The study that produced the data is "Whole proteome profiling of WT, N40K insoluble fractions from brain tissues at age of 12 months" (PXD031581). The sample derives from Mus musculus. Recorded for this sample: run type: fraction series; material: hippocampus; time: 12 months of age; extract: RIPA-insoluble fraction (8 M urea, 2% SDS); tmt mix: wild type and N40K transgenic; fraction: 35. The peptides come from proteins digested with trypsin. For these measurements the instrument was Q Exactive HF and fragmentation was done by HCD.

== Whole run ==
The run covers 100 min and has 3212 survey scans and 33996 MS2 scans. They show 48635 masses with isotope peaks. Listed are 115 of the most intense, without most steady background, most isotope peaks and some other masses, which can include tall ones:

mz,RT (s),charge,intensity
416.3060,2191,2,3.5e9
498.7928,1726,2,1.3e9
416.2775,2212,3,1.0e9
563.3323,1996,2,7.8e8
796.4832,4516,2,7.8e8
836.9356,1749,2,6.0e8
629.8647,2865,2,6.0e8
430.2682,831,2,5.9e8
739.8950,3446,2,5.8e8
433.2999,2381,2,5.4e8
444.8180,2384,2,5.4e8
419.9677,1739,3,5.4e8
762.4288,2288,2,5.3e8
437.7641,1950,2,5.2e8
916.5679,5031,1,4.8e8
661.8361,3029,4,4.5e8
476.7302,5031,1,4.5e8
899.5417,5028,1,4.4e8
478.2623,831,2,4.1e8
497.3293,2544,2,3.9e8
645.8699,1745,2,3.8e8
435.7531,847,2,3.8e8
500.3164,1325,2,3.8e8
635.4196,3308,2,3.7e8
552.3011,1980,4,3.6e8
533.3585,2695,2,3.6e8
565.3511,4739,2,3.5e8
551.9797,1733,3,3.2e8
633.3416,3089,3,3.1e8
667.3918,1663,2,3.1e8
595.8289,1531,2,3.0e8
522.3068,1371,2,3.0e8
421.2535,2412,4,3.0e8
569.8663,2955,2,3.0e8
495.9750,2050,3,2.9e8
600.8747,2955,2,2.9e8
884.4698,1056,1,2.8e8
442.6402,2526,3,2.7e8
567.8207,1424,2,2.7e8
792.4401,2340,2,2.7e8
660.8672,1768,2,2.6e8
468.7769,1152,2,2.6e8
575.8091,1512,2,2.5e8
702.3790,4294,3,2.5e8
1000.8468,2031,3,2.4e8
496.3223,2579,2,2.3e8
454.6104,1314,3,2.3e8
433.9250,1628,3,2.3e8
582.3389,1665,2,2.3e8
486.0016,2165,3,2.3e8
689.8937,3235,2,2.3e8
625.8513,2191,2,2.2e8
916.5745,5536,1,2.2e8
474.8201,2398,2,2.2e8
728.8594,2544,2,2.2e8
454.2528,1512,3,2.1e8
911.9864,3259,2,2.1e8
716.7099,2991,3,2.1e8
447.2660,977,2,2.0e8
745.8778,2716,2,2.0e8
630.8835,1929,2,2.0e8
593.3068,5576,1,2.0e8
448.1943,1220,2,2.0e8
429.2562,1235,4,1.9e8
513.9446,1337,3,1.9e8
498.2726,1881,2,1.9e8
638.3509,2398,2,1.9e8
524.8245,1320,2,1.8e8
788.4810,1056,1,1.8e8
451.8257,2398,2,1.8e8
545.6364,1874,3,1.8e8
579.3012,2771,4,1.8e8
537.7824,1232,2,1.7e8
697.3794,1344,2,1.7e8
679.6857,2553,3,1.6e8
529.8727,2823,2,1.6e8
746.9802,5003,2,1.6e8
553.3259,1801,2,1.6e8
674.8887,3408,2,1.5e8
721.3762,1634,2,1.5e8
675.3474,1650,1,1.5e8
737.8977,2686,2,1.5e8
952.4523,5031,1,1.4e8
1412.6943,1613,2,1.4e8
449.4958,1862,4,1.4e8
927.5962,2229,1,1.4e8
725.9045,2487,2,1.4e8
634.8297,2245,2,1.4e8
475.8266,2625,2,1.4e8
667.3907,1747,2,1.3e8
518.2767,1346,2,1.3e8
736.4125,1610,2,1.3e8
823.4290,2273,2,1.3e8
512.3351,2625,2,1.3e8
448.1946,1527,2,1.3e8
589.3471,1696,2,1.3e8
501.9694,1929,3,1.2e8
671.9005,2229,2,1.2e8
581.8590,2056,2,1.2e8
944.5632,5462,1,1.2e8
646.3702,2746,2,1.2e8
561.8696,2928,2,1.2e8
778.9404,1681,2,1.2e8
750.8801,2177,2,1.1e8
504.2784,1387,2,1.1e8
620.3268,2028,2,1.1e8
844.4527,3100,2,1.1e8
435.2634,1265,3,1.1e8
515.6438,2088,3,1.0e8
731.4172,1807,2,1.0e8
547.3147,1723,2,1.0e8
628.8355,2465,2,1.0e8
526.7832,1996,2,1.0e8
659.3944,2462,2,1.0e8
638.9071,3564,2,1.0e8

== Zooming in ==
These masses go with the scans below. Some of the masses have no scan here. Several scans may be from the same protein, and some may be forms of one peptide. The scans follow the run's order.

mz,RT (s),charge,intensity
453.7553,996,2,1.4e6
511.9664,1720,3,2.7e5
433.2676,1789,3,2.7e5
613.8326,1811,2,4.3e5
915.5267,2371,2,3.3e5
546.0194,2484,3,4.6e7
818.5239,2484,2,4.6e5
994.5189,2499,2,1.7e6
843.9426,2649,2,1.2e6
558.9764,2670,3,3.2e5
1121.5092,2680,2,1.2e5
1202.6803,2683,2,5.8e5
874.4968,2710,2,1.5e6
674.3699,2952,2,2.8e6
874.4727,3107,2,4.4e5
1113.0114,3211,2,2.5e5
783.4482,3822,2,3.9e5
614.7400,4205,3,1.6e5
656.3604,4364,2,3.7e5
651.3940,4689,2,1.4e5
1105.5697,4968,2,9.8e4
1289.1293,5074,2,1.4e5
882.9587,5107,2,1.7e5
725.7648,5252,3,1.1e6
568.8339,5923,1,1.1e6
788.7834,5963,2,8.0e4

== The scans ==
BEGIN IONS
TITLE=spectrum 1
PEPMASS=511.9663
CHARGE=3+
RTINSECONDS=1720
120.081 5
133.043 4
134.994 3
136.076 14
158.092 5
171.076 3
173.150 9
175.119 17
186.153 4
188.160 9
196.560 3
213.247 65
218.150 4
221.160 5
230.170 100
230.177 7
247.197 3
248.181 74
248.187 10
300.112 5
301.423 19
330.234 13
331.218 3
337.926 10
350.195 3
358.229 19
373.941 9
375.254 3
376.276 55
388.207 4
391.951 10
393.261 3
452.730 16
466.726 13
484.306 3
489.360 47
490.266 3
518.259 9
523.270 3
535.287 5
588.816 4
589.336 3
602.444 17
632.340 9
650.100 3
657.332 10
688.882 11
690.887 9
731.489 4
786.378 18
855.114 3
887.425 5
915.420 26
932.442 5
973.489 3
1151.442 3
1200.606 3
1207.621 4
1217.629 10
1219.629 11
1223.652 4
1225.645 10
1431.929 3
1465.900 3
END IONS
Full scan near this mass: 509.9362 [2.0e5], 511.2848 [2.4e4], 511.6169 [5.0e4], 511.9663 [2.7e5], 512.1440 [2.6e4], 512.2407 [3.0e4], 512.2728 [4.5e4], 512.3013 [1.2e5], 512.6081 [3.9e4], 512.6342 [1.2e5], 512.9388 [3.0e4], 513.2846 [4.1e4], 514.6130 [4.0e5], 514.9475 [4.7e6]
Match: [+229.1629]-QC[+57.0215]REEILK[+229.1629], confident, 99%
Assigned peaks: 133.043 = immonium C(cam); 230.170 = tag ion; 330.234 = a(1)+; 358.229 = b(1)+; 376.276 = y(1)+; 466.726 = b(5)++; 489.360 = y(2)+; 490.266 = a(2)+; 518.259 = b(2)+; 523.270 = b(6)++; 602.444 = y(3)+; 657.332 = b(3)-NH3+; 731.489 = y(4)+; 786.378 = b(4)-NH3+; 915.420 = b(5)-NH3+; 932.442 = b(5)+

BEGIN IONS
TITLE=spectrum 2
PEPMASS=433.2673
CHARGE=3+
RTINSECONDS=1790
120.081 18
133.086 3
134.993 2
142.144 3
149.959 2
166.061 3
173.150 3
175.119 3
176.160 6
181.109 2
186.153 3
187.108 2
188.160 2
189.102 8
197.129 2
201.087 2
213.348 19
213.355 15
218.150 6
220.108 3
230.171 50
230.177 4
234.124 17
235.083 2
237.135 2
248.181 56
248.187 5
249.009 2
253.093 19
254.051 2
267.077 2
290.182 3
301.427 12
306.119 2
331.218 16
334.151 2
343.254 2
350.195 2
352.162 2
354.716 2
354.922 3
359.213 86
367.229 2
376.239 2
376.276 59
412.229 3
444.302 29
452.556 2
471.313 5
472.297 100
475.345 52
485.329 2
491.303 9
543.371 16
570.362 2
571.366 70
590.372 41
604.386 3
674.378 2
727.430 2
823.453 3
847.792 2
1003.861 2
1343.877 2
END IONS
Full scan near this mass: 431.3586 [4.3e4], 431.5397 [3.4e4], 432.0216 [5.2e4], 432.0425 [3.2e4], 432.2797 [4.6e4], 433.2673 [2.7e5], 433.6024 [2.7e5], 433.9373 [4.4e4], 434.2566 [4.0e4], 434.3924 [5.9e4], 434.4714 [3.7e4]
Match: [+229.1629]-EIVHDVK[+229.1629], confident, 99%
Assigned peaks: 230.171 = tag ion; 237.135 = internal VH; 253.093 = internal HD; 331.218 = a(1)+; 352.162 = internal VHD; 354.716 = b(4)++; 359.213 = b(1)+; 376.276 = y(1)+; 412.229 = b(5)++; 444.302 = a(2)+; 472.297 = b(2)+; 475.345 = y(2)+; 543.371 = a(3)+; 571.366 = b(3)+; 590.372 = y(3)+; 727.430 = y(4)+; 823.453 = b(5)+

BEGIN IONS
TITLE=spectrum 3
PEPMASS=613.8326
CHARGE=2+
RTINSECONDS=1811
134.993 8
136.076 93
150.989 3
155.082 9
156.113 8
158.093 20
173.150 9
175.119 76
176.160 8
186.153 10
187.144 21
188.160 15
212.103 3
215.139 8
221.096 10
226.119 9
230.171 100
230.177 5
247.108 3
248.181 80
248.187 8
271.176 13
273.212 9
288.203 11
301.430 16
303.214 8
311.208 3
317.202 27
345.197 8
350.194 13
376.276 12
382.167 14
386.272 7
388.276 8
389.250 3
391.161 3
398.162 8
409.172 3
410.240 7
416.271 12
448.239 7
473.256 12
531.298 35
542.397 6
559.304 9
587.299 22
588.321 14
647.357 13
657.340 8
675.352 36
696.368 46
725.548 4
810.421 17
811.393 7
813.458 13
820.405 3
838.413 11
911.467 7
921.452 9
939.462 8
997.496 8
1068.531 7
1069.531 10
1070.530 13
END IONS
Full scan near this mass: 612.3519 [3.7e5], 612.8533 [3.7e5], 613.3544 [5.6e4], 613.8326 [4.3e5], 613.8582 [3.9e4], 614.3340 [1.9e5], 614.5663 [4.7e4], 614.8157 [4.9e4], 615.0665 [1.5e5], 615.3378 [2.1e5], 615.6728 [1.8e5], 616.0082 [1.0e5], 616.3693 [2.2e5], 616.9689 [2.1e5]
Match: [+229.1629]-SVDGSYTIR, confident, 99%
Assigned peaks: 136.076 = immonium Y; 158.093 = y(1)-NH3+; 175.119 = y(1)+; 187.144 = internal TI-CO; 215.139 = internal TI; 230.171 = tag ion; 271.176 = y(2)-NH3+; 288.203 = y(2)+; 317.202 = b(1)+; 388.276 = a(2)+; 389.250 = y(3)+; 409.172 = internal GSYT; 416.271 = b(2)+; 531.298 = b(3)+; 588.321 = b(4)+; 647.357 = a(5)+; 657.340 = b(5)-H2O+; 675.352 = b(5)+; 696.368 = y(6)+; 810.421 = a(6)+; 811.393 = y(7)+; 820.405 = b(6)-H2O+; 838.413 = b(6)+; 911.467 = a(7)+; 921.452 = b(7)-H2O+; 939.462 = b(7)+

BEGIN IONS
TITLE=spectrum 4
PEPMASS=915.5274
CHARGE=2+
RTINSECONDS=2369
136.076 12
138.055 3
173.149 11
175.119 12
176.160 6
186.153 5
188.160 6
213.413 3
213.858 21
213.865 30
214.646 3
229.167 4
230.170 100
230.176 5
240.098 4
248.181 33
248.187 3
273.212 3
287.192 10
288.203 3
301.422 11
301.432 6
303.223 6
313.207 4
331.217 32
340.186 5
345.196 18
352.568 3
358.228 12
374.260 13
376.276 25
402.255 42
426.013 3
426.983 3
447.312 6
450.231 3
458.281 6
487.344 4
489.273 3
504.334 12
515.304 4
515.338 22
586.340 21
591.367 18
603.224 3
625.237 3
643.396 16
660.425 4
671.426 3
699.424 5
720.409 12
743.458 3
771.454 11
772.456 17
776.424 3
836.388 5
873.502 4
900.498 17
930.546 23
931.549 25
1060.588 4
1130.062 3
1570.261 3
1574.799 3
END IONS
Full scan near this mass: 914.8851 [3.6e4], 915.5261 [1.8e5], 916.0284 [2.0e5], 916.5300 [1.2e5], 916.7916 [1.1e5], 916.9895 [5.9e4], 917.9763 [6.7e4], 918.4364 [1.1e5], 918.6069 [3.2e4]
Match: [+229.1629]-TAIQQEPLESGAK[+229.1629], confident, 99%
Assigned peaks: 230.170 = tag ion; 303.223 = a(1)+; 331.217 = b(1)+; 340.186 = internal EPL; 374.260 = a(2)+; 376.276 = y(1)+; 402.255 = b(2)+; 447.312 = y(2)+; 487.344 = a(3)+; 504.334 = y(3)+; 515.338 = b(3)+; 591.367 = y(4)+; 643.396 = b(4)+; 720.409 = y(5)+; 743.458 = a(5)+; 771.454 = b(5)+; 900.498 = b(6)+; 930.546 = y(7)+; 931.549 = y(7)+ iso1

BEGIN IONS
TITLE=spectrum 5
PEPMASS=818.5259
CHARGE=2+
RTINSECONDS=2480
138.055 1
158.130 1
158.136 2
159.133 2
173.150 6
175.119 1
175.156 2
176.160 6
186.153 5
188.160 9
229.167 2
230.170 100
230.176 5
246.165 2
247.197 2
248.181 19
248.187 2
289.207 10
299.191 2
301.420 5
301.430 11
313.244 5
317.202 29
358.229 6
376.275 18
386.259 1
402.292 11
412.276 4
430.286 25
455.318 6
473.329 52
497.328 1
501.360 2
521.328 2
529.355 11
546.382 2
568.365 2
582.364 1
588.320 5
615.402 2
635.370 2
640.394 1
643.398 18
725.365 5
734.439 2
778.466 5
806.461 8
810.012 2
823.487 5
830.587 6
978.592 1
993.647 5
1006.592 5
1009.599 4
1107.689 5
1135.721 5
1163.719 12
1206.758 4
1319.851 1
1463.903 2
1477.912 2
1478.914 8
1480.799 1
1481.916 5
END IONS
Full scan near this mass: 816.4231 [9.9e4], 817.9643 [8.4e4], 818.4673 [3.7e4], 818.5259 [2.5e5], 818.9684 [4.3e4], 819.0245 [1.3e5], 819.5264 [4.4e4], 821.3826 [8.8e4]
Match: [+229.1629]-SIVNYK[+229.1629]PK[+229.1629], confident, 99%
Assigned peaks: 230.170 = tag ion; 289.207 = a(1)+; 317.202 = b(1)+; 376.275 = y(1)+; 402.292 = a(2)+; 412.276 = b(2)-H2O+; 430.286 = b(2)+; 455.318 = y(2)-H2O+; 473.329 = y(2)+; 497.328 = y(4)++; 501.360 = a(3)+; 521.328 = internal YK[+229.1629]; 529.355 = b(3)+; 582.364 = b(6)++; 615.402 = a(4)+; 635.370 = internal NYK[+229.1629]; 643.398 = b(4)+; 734.439 = internal VNYK[+229.1629]; 778.466 = a(5)+; 806.461 = b(5)+; 810.012 = precursor-NH3++; 830.587 = y(3)+; 993.647 = y(4)+; 1107.689 = y(5)+; 1135.721 = a(6)+; 1163.719 = b(6)+; 1206.758 = y(6)+; 1319.851 = y(7)+

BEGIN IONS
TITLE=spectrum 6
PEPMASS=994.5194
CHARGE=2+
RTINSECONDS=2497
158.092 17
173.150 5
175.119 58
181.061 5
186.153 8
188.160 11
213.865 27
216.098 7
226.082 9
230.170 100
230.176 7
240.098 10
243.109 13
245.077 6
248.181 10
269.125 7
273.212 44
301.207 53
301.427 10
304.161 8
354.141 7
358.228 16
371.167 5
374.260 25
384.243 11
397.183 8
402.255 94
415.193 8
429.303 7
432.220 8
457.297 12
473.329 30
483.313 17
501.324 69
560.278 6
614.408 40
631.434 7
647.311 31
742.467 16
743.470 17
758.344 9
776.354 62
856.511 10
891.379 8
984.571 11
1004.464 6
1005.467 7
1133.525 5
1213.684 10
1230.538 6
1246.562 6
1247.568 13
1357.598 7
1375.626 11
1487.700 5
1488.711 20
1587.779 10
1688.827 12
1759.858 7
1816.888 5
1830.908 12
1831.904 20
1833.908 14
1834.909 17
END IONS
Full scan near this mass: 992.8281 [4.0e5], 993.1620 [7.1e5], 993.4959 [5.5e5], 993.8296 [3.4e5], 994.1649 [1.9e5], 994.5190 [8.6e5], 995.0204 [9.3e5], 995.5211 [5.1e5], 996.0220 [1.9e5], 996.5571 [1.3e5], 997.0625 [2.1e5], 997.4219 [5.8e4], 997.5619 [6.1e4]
Match: [+229.1629]-ATVLQNQLDESQQER, confident, 99%
Assigned peaks: 158.092 = y(1)-NH3+; 175.119 = y(1)+; 216.098 = internal SQ; 230.170 = tag ion; 243.109 = internal QN; 245.077 = internal DE; 273.212 = a(1)+; 301.207 = b(1)+; 304.161 = y(2)+; 371.167 = internal QNQ; 374.260 = a(2)+; 384.243 = b(2)-H2O+; 402.255 = b(2)+; 415.193 = y(3)-NH3+; 432.220 = y(3)+; 473.329 = a(3)+; 483.313 = b(3)-H2O+; 501.324 = b(3)+; 560.278 = y(4)+; 614.408 = b(4)+; 647.311 = y(5)+; 742.467 = b(5)+; 758.344 = y(6)-H2O+; 776.354 = y(6)+; 856.511 = b(6)+; 891.379 = y(7)+; 984.571 = b(7)+; 1004.464 = y(8)+; 1005.467 = y(8)+ iso1; 1246.562 = y(10)+; 1357.598 = y(11)-NH3+; 1487.700 = y(12)+

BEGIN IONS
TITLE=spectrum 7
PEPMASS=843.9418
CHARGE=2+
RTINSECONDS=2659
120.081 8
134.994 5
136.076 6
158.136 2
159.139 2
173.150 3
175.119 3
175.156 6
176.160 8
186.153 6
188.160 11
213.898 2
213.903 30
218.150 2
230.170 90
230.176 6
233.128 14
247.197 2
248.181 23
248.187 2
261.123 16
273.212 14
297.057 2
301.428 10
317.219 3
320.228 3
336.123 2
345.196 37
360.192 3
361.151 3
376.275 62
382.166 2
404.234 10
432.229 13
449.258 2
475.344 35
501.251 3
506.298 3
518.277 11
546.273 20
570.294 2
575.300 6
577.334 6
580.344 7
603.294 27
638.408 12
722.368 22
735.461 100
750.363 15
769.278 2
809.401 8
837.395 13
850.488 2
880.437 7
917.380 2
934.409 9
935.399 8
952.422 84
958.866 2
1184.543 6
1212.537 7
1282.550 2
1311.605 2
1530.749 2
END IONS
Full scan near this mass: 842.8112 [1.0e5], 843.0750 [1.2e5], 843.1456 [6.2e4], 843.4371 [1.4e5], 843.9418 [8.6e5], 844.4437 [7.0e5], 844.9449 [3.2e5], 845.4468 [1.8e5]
Match: [+229.1629]-DSNGFSDPYVK[+229.1629], confident, 99%
Assigned peaks: 120.081 = immonium F; 136.076 = immonium Y; 230.170 = tag ion; 233.128 = internal PY-CO; 261.123 = internal PY; 345.196 = b(1)+; 360.192 = internal PYV; 376.275 = y(1)+; 404.234 = a(2)+; 432.229 = b(2)+; 475.344 = y(2)+; 518.277 = a(3)+; 546.273 = b(3)+; 575.300 = a(4)+; 603.294 = b(4)+; 638.408 = y(3)+; 722.368 = a(5)+; 735.461 = y(4)+; 750.363 = b(5)+; 809.401 = a(6)+; 837.395 = b(6)+; 850.488 = y(5)+; 934.409 = b(7)-H2O+; 935.399 = b(7)-NH3+; 952.422 = b(7)+; 1184.543 = a(9)+; 1212.537 = b(9)+; 1311.605 = b(10)+

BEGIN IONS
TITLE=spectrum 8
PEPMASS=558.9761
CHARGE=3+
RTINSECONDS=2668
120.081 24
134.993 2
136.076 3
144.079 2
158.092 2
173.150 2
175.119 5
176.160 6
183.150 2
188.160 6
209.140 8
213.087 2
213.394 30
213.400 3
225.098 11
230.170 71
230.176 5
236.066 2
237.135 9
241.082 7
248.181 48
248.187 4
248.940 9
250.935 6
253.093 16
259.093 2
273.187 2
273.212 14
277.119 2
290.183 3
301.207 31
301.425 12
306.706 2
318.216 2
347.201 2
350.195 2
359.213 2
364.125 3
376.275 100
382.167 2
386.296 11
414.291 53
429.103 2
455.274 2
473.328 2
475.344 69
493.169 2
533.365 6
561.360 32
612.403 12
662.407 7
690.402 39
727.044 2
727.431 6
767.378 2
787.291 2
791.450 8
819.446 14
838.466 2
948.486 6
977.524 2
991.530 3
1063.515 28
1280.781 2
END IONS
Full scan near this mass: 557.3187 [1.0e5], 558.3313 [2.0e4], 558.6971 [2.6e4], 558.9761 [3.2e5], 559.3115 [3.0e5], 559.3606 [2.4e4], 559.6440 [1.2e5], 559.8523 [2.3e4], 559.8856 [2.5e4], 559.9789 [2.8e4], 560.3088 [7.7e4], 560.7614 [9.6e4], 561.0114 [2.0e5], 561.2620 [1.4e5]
Match: [+229.1629]-ALFEEEDHVK[+229.1629], confident, 99%
Assigned peaks: 120.081 = immonium F; 209.140 = internal HV-CO; 225.098 = internal DH-CO; 230.170 = tag ion; 237.135 = internal HV; 241.082 = internal EE-H2O; 253.093 = internal DH; 259.093 = internal EE; 273.212 = a(1)+; 277.119 = internal FE; 301.207 = b(1)+; 306.706 = y(3)++; 376.275 = y(1)+; 386.296 = a(2)+; 414.291 = b(2)+; 475.344 = y(2)+; 533.365 = a(3)+; 561.360 = b(3)+; 612.403 = y(3)+; 662.407 = a(4)+; 690.402 = b(4)+; 727.431 = y(4)+; 791.450 = a(5)+; 819.446 = b(5)+; 838.466 = y(5)-H2O+; 948.486 = b(6)+; 1063.515 = b(7)+

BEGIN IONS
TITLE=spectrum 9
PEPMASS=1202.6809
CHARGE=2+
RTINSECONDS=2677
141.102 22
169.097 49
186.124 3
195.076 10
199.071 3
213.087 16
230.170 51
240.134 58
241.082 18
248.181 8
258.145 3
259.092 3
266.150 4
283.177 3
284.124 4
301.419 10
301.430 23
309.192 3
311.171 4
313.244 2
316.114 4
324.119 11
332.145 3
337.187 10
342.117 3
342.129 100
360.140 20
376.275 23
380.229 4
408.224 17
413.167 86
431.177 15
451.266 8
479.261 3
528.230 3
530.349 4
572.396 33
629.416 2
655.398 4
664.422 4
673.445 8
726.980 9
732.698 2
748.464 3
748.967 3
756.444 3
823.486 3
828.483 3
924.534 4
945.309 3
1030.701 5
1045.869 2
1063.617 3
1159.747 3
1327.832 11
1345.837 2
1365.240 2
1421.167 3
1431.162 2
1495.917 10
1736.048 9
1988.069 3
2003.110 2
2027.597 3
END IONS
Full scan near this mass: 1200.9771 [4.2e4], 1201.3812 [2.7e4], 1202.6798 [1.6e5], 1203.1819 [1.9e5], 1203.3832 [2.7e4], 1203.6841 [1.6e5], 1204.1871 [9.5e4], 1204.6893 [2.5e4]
Match: [+42.0106]-SETAPAAPAAPAPAEK[+229.1629]TPVK[+229.1629], confident, 99%
Assigned peaks: 141.102 = internal AP-CO; 169.097 = internal AP; 230.170 = tag ion; 240.134 = internal APA; 241.082 = b(2)-H2O+; 259.092 = b(2)+; 266.150 = internal PAP; 311.171 = internal APAA; 332.145 = a(3)+; 337.187 = internal PAAP; 342.129 = b(3)-H2O+; 360.140 = b(3)+; 376.275 = y(1)+; 408.224 = internal PAAPA; 413.167 = b(4)-H2O+; 431.177 = b(4)+; 479.261 = internal PAAPAA; 528.230 = b(5)+; 572.396 = y(3)+; 655.398 = internal PAEK[+229.1629]; 673.445 = y(4)+; 748.464 = y(10)++; 748.967 = y(10)++ iso1; 756.444 = internal PAEK[+229.1629]T; 823.486 = internal PAPAEK[+229.1629]; 1030.701 = y(5)+; 1159.747 = y(6)+; 1327.832 = y(8)+; 1495.917 = y(10)+

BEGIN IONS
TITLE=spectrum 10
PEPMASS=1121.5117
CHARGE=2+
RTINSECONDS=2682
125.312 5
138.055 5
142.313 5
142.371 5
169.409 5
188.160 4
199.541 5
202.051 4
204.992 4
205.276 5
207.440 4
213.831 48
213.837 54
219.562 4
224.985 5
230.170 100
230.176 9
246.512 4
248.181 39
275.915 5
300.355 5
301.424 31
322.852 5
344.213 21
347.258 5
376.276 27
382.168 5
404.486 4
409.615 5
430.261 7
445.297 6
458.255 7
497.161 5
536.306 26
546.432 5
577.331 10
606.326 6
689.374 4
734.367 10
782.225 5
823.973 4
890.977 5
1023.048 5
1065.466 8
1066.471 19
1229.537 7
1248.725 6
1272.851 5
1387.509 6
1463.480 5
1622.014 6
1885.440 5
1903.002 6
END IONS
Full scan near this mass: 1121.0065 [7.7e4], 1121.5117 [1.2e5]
Match: [+229.1629]-NNFESEDYC[+57.0215]M[+15.9949]AVC[+57.0215]K[+229.1629] selected as M+1, leaning, 80%
Assigned peaks: 230.170 = tag ion; 344.213 = b(1)+; 376.276 = y(1)+; 430.261 = a(2)+; 458.255 = b(2)+; 536.306 = y(2)+; 577.331 = a(3)+; 734.367 = b(4)+; 1065.466 = b(7)+; 1066.471 = b(7)+ iso1

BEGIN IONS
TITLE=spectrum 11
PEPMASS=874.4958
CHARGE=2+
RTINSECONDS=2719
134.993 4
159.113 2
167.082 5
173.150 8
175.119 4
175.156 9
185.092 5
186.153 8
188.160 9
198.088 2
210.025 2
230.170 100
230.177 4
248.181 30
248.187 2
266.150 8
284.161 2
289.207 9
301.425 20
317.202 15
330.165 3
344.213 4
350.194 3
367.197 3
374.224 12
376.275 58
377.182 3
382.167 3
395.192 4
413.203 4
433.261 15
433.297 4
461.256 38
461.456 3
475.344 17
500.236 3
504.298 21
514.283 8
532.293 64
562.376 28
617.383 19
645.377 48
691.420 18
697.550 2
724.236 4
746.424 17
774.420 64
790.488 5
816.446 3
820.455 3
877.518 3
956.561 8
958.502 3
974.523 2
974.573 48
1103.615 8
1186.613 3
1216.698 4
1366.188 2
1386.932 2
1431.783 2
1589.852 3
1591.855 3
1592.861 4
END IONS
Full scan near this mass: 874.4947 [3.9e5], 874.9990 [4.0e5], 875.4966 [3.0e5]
Match: [+229.1629]-SGSALEPSVESVK[+229.1629], confident, 99%
Assigned peaks: 167.082 = internal PS-H2O; 185.092 = internal PS; 230.170 = tag ion; 266.150 = internal PSV-H2O; 284.161 = internal PSV; 289.207 = a(1)+; 317.202 = b(1)+; 374.224 = b(2)+; 376.275 = y(1)+; 413.203 = internal EPSV; 433.261 = a(3)+; 461.256 = b(3)+; 475.344 = y(2)+; 500.236 = internal PSVES; 504.298 = a(4)+; 514.283 = b(4)-H2O+; 532.293 = b(4)+; 562.376 = y(3)+; 617.383 = a(5)+; 645.377 = b(5)+; 691.420 = y(4)+; 746.424 = a(6)+; 774.420 = b(6)+; 790.488 = y(5)+; 877.518 = y(6)+; 956.561 = y(7)-H2O+; 958.502 = b(8)+; 974.573 = y(7)+; 1103.615 = y(8)+; 1186.613 = b(10)+; 1216.698 = y(9)+; 1431.783 = y(12)+

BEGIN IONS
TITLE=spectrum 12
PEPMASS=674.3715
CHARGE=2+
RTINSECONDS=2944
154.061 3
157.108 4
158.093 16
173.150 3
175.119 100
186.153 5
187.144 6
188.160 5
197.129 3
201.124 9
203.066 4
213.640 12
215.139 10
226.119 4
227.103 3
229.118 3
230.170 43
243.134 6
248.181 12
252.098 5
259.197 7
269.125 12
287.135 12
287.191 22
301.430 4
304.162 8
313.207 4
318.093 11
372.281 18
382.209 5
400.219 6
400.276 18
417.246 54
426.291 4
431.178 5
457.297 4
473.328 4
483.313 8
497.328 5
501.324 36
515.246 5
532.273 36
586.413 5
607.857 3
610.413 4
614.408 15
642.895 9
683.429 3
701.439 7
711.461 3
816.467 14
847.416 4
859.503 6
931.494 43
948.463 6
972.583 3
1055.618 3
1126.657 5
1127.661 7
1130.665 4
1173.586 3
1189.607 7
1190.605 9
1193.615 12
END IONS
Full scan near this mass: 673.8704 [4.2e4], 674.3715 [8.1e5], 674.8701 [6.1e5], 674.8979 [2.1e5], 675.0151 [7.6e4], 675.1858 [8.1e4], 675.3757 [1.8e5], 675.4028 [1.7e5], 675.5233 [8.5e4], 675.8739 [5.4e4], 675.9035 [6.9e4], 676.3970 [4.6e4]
Match: [+229.1629]-GLTLSDDLER, confident, 99%
Assigned peaks: 157.108 = y(1)-H2O+; 158.093 = y(1)-NH3+; 175.119 = y(1)+; 187.144 = internal LT-CO; 197.129 = internal LT-H2O; 201.124 = internal LS; 203.066 = internal SD; 215.139 = internal LT; 229.118 = internal DL; 230.170 = tag ion; 243.134 = internal LE; 259.197 = a(1)+; 287.135 = y(2)-NH3+; 287.191 = b(1)+; 304.162 = y(2)+; 318.093 = internal SDD; 372.281 = a(2)+; 400.219 = y(3)-NH3+; 400.276 = b(2)+; 417.246 = y(3)+; 431.178 = internal LSDD; 473.328 = a(3)+; 483.313 = b(3)-H2O+; 501.324 = b(3)+; 515.246 = y(4)-NH3+; 532.273 = y(4)+; 586.413 = a(4)+; 614.408 = b(4)+; 683.429 = b(5)-H2O+; 701.439 = b(5)+; 816.467 = b(6)+; 847.416 = y(7)+; 931.494 = b(7)+; 948.463 = y(8)+

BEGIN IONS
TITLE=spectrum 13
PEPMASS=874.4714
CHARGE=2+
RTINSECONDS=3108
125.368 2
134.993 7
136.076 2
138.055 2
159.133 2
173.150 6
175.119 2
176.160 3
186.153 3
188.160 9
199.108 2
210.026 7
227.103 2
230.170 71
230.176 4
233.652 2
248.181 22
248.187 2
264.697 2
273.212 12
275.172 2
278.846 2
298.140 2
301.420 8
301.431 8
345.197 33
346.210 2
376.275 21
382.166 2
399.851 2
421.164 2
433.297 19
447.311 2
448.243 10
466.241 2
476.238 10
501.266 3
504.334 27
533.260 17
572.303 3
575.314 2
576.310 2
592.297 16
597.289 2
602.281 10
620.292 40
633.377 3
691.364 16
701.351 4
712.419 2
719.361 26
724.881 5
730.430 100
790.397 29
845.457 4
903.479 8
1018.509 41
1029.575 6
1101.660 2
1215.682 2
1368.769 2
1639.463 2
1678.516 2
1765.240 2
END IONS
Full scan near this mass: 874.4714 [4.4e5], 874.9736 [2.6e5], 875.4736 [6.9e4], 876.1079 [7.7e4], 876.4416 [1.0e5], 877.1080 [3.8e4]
Match: [+229.1629]-DMGSVALDPEAGK[+229.1629], confident, 99%
Assigned peaks: 199.108 = internal PE-CO; 227.103 = internal PE; 230.170 = tag ion; 298.140 = internal PEA; 345.197 = b(1)+; 376.275 = y(1)+; 433.297 = y(2)+; 448.243 = a(2)+; 476.238 = b(2)+; 504.334 = y(3)+; 533.260 = b(3)+; 592.297 = a(4)+; 602.281 = b(4)-H2O+; 620.292 = b(4)+; 633.377 = y(4)+; 691.364 = a(5)+; 701.351 = b(5)-H2O+; 712.419 = y(5)-H2O+; 719.361 = b(5)+; 730.430 = y(5)+; 790.397 = b(6)+; 845.457 = y(6)+; 903.479 = b(7)+; 1018.509 = b(8)+; 1029.575 = y(8)+; 1215.682 = y(10)+

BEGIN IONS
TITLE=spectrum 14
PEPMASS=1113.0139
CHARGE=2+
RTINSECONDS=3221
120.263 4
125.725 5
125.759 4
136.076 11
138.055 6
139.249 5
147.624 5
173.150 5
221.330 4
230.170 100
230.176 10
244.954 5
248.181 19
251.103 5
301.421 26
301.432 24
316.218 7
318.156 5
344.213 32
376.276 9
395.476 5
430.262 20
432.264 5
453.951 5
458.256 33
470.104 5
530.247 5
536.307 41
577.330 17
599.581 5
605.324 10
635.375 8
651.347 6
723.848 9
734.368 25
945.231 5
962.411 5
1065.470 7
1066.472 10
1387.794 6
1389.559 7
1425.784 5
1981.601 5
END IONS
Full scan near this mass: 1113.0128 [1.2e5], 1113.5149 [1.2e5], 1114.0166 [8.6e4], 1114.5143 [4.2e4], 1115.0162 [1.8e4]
Match: [+229.1629]-NNFESEDYC[+57.0215]MAVC[+57.0215]K[+229.1629], confident, 99%
Assigned peaks: 136.076 = immonium Y; 230.170 = tag ion; 316.218 = a(1)+; 344.213 = b(1)+; 376.276 = y(1)+; 430.262 = a(2)+; 458.256 = b(2)+; 536.307 = y(2)+; 577.330 = a(3)+; 605.324 = b(3)+; 635.375 = y(3)+; 734.368 = b(4)+; 1065.470 = b(7)+

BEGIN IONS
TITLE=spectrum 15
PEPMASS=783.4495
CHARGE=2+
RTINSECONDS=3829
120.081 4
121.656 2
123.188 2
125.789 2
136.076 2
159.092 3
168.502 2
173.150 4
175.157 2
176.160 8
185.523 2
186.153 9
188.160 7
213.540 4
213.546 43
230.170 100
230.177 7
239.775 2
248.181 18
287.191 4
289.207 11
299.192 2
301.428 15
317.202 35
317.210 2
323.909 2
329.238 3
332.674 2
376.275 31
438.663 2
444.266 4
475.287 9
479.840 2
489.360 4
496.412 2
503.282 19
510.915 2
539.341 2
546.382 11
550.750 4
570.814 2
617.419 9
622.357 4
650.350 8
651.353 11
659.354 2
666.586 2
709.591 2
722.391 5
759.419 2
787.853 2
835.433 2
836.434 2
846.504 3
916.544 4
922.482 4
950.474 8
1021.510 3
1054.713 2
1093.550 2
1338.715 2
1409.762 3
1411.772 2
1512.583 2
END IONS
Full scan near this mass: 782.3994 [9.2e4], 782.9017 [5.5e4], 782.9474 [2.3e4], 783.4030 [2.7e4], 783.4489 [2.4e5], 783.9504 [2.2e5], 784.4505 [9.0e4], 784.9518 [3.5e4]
Match: [+229.1629]-SWFANNAGLK[+229.1629], confident, 99%
Assigned peaks: 120.081 = immonium F; 159.092 = immonium W; 230.170 = tag ion; 289.207 = a(1)+; 317.202 = b(1)+; 376.275 = y(1)+; 475.287 = a(2)+; 489.360 = y(2)+; 503.282 = b(2)+; 546.382 = y(3)+; 617.419 = y(4)+; 622.357 = a(3)+; 650.350 = b(3)+; 835.433 = b(5)+; 916.544 = y(7)+

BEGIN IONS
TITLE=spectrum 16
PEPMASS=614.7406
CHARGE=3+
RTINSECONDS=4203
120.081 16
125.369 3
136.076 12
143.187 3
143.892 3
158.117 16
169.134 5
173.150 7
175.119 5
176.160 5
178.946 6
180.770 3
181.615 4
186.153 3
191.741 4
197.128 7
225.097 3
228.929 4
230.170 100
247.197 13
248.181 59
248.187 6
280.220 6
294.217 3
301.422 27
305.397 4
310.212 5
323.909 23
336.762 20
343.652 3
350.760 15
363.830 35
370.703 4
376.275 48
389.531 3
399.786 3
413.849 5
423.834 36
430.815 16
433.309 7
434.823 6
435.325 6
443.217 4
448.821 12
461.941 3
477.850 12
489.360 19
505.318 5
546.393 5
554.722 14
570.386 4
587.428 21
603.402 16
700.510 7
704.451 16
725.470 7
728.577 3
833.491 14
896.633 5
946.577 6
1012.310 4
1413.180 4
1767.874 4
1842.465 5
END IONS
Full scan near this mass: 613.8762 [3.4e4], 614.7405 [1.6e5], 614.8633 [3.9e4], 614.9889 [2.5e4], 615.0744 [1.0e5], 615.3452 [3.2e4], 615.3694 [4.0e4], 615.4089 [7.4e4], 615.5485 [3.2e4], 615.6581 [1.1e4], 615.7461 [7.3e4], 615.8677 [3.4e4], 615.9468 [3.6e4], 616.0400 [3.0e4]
Match: [+229.1629]-K[+229.1629]LPVLETNLK[+229.1629], confident, 99%
Assigned peaks: 230.170 = tag ion; 294.217 = b(1)++; 310.212 = internal LPV; 350.760 = b(2)++; 376.275 = y(1)+; 448.821 = b(4)++; 489.360 = y(2)+; 587.428 = b(1)+; 603.402 = y(3)+; 700.510 = b(2)+; 704.451 = y(4)+; 833.491 = y(5)+; 896.633 = b(4)+; 946.577 = y(6)+

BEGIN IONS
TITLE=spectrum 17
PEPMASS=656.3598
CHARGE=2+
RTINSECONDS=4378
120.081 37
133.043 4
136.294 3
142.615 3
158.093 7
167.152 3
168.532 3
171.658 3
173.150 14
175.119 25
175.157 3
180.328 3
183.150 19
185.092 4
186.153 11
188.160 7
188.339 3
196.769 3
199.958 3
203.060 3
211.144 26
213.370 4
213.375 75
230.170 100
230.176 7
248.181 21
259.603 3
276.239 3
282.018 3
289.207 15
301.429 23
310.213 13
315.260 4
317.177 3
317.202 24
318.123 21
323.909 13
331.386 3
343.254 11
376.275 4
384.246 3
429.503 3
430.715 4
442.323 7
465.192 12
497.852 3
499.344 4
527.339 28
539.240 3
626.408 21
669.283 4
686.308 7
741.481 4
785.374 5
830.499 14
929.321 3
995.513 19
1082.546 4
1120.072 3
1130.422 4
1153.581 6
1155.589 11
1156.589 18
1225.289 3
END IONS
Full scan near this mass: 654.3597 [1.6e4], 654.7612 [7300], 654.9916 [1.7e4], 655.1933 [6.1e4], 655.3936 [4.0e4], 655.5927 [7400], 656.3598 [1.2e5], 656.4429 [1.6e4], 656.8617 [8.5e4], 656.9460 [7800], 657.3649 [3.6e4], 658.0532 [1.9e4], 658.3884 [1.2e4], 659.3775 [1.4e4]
Match: [+229.1629]-SPLVFGFC[+57.0215]R, confident, 99%
Assigned peaks: 120.081 = immonium F; 133.043 = immonium C(cam); 158.093 = y(1)-NH3+; 175.119 = y(1)+; 230.170 = tag ion; 289.207 = a(1)+; 310.213 = internal PLV; 317.202 = b(1)+; 318.123 = y(2)-NH3+; 465.192 = y(3)-NH3+; 499.344 = a(3)+; 527.339 = b(3)+; 539.240 = y(4)+; 626.408 = b(4)+; 669.283 = y(5)-NH3+; 686.308 = y(5)+; 785.374 = y(6)+; 830.499 = b(6)+; 995.513 = y(8)+

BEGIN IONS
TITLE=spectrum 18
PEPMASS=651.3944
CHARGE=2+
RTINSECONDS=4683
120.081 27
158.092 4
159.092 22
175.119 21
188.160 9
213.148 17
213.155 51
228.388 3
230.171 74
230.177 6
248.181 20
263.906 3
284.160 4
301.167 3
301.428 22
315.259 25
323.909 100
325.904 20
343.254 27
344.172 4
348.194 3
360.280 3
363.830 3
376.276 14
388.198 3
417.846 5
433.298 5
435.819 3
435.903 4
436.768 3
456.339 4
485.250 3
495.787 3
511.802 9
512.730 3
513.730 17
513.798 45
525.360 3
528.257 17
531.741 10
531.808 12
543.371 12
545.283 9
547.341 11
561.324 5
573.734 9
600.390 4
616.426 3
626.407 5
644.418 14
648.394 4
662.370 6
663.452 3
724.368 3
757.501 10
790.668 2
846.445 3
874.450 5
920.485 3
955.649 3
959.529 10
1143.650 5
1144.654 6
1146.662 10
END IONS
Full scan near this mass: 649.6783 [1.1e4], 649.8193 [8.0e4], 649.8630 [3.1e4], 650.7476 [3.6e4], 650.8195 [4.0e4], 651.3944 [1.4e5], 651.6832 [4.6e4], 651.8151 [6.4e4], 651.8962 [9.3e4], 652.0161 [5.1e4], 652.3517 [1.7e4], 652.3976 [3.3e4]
Match: [+229.1629]-IISTLPSWR, confident, 99%
Assigned peaks: 158.092 = y(1)-NH3+; 159.092 = immonium W; 175.119 = y(1)+; 230.171 = tag ion; 315.259 = a(1)+; 343.254 = b(1)+; 344.172 = y(2)-NH3+; 456.339 = b(2)+; 525.360 = b(3)-H2O+; 528.257 = y(4)-NH3+; 543.371 = b(3)+; 545.283 = y(4)+; 616.426 = a(4)+; 626.407 = b(4)-H2O+; 644.418 = b(4)+; 757.501 = b(5)+; 846.445 = y(7)+; 959.529 = y(8)+

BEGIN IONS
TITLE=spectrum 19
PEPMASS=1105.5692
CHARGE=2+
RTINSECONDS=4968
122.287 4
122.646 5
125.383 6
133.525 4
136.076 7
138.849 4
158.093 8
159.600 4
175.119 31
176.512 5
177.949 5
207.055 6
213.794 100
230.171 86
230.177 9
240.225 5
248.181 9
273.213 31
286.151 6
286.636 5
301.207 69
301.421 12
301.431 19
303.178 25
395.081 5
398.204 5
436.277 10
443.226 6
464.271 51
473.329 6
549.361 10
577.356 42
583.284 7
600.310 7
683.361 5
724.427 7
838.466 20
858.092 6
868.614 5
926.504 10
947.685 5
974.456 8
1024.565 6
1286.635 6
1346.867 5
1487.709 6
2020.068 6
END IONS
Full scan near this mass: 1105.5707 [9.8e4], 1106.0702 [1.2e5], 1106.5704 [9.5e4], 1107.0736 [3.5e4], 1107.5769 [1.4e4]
Match: [+229.1629]-AYLFNSVVNVGC[+57.0215]GPAEQR, confident, 99%
Assigned peaks: 136.076 = immonium Y; 158.093 = y(1)-NH3+; 175.119 = y(1)+; 230.171 = tag ion; 273.213 = a(1)+; 286.151 = y(2)-NH3+; 301.207 = b(1)+; 303.178 = y(2)+; 436.277 = a(2)+; 464.271 = b(2)+; 549.361 = a(3)+; 577.356 = b(3)+; 583.284 = y(5)-NH3+; 600.310 = y(5)+; 724.427 = b(4)+; 838.466 = b(5)+; 1024.565 = b(7)+

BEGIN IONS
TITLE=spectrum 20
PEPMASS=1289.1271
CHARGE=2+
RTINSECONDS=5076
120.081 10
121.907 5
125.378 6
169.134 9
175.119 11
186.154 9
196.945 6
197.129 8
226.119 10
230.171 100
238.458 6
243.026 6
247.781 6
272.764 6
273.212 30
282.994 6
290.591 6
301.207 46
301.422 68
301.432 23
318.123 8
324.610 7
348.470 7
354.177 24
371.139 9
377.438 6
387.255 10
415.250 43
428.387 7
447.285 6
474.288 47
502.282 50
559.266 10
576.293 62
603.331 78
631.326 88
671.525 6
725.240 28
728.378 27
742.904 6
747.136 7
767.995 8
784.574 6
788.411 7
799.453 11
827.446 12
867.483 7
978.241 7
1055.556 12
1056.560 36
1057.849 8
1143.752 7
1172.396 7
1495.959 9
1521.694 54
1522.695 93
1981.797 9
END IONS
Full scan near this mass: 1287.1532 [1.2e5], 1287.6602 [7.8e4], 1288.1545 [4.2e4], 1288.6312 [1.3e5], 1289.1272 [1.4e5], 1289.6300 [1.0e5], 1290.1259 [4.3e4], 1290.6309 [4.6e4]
Match: [+229.1629]-ANSEPVLDPQQMQAFDQLC[+57.0215]R selected as M+1, fairly confident, 90%
Assigned peaks: 120.081 = immonium F; 169.134 = internal PV-CO; 175.119 = y(1)+; 197.129 = internal PV; 226.119 = internal PQ; 230.171 = tag ion; 273.212 = a(1)+; 301.207 = b(1)+; 318.123 = y(2)-NH3+; 354.177 = internal PQQ; 387.255 = a(2)+; 415.250 = b(2)+; 474.288 = a(3)+; 502.282 = b(3)+; 559.266 = y(4)-NH3+; 576.293 = y(4)+; 603.331 = a(4)+; 631.326 = b(4)+; 728.378 = b(5)+; 799.453 = a(6)+; 827.446 = b(6)+; 1055.556 = b(8)+; 1056.560 = b(8)+ iso1; 1521.694 = y(12)+; 1522.695 = y(12)+ iso1

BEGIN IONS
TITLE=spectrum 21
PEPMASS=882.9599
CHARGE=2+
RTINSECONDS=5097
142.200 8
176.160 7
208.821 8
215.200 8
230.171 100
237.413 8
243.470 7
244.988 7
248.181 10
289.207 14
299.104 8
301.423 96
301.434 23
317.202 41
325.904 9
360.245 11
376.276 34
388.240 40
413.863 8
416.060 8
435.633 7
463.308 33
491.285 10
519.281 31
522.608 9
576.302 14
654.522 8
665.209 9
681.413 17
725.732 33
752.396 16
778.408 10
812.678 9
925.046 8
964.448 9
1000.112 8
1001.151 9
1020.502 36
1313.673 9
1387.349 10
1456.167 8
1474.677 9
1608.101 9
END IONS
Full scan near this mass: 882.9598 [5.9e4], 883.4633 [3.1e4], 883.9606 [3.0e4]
Match: [+229.1629]-SAMGM[+15.9949]FVDAFSK[+229.1629], confident, 99%
Assigned peaks: 230.171 = tag ion; 289.207 = a(1)+; 317.202 = b(1)+; 360.245 = a(2)+; 376.276 = y(1)+; 388.240 = b(2)+; 463.308 = y(2)+; 491.285 = a(3)+; 519.281 = b(3)+; 576.302 = b(4)+; 681.413 = y(4)+; 1020.502 = b(8)-CH4SO+; 1313.673 = y(10)-CH4SO+

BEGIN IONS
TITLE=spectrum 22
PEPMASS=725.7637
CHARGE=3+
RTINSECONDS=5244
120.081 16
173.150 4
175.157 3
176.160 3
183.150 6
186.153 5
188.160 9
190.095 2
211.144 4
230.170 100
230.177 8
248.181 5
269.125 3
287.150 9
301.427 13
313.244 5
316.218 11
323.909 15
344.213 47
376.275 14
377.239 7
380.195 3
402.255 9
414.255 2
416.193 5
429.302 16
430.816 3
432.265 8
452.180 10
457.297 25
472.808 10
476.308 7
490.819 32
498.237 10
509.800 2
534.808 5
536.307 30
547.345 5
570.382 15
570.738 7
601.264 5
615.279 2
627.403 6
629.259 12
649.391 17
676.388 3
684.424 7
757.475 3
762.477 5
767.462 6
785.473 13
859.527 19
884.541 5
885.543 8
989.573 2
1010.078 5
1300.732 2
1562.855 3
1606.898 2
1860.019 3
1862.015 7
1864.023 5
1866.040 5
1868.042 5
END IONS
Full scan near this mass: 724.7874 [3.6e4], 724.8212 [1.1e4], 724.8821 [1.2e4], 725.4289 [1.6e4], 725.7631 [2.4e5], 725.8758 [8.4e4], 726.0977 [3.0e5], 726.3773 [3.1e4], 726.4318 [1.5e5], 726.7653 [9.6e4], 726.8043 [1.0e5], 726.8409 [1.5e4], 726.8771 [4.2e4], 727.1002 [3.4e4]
Match: [+229.1629]-NILGGTVFREPIIC[+57.0215]K[+229.1629], confident, 99%
Assigned peaks: 120.081 = immonium F; 230.170 = tag ion; 316.218 = a(1)+; 344.213 = b(1)+; 376.275 = y(1)+; 429.302 = a(2)+; 457.297 = b(2)+; 536.307 = y(2)+; 570.382 = b(3)+; 627.403 = b(4)+; 649.391 = y(3)+; 684.424 = b(5)+; 757.475 = a(6)+; 762.477 = y(4)+; 767.462 = b(6)-H2O+; 785.473 = b(6)+; 859.527 = y(5)+; 884.541 = b(7)+

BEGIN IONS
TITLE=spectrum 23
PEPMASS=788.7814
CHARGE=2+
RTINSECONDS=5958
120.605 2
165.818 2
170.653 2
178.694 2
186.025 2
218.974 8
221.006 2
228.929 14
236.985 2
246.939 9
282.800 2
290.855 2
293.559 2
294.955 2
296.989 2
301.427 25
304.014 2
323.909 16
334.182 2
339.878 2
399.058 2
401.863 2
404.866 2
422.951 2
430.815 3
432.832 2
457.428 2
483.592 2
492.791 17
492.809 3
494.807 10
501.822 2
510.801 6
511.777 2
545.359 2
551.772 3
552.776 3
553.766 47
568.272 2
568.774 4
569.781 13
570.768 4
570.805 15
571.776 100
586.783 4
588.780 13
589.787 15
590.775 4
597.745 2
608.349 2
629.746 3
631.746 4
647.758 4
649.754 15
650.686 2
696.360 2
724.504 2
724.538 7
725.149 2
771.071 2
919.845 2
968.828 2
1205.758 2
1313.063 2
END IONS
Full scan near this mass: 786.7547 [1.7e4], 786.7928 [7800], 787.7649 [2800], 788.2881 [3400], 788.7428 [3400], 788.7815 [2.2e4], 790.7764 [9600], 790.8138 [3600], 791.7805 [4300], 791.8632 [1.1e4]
Match: unknown

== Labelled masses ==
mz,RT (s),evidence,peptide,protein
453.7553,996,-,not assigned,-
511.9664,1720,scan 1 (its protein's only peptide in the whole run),[+229.1629]-QC[+57.0215]REEILK[+229.1629],Ago3 (rests on one peptide)
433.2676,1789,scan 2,[+229.1629]-EIVHDVK[+229.1629],Cdebp
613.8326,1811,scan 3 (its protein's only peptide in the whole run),[+229.1629]-SVDGSYTIR,Vcam1 (rests on one peptide)
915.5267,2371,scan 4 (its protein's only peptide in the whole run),[+229.1629]-TAIQQEPLESGAK[+229.1629],Ylpm1 (rests on one peptide)
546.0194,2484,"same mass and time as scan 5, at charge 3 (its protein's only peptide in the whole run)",[+229.1629]-SIVNYK[+229.1629]PK[+229.1629],Actn1 (rests on one peptide)
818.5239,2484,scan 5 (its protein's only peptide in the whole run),[+229.1629]-SIVNYK[+229.1629]PK[+229.1629],Actn1 (rests on one peptide)
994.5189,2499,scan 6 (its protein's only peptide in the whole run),[+229.1629]-ATVLQNQLDESQQER,Calcoco1 (rests on one peptide)
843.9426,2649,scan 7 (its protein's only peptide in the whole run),[+229.1629]-DSNGFSDPYVK[+229.1629],Syt3 (rests on one peptide)
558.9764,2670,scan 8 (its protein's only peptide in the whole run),[+229.1629]-ALFEEEDHVK[+229.1629],Ccdc3 (rests on one peptide)
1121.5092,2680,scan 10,[+229.1629]-NNFESEDYC[+57.0215]M[+15.9949]AVC[+57.0215]K[+229.1629] selected as M+1 (uncertain),"Cdebp, if the peptide is right"
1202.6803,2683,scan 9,[+42.0106]-SETAPAAPAAPAPAEK[+229.1629]TPVK[+229.1629],H1-4
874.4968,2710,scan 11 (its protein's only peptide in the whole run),[+229.1629]-SGSALEPSVESVK[+229.1629],Ppm1b (rests on one peptide)
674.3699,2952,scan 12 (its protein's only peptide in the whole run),[+229.1629]-GLTLSDDLER,Eif5 (rests on one peptide)
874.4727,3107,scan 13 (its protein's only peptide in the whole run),[+229.1629]-DMGSVALDPEAGK[+229.1629],Gpn1 (rests on one peptide)
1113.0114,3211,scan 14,[+229.1629]-NNFESEDYC[+57.0215]MAVC[+57.0215]K[+229.1629],Cdebp
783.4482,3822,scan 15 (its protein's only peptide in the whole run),[+229.1629]-SWFANNAGLK[+229.1629],Bcas3 (rests on one peptide)
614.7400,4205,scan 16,[+229.1629]-K[+229.1629]LPVLETNLK[+229.1629],Myo16
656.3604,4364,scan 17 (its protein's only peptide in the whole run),[+229.1629]-SPLVFGFC[+57.0215]R,Hrg (rests on one peptide)
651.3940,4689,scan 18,[+229.1629]-IISTLPSWR,Dapk1
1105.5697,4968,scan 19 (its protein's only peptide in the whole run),[+229.1629]-AYLFNSVVNVGC[+57.0215]GPAEQR,Ypel4 (rests on one peptide)
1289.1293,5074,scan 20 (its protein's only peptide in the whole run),[+229.1629]-ANSEPVLDPQQMQAFDQLC[+57.0215]R selected as M+1,Vps8 (rests on one peptide)
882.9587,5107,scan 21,[+229.1629]-SAMGM[+15.9949]FVDAFSK[+229.1629],Exoc8
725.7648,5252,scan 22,[+229.1629]-NILGGTVFREPIIC[+57.0215]K[+229.1629],Idh2
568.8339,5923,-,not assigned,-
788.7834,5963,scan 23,not assigned,-

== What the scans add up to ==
- Scans 2 and 14: 2 peptides of Amyloid beta precursor like protein 2 (Cdebp, Q61482). These scans cover residues 301-307 and 348-361 of its 763 residues. Scan 10 may belong here too.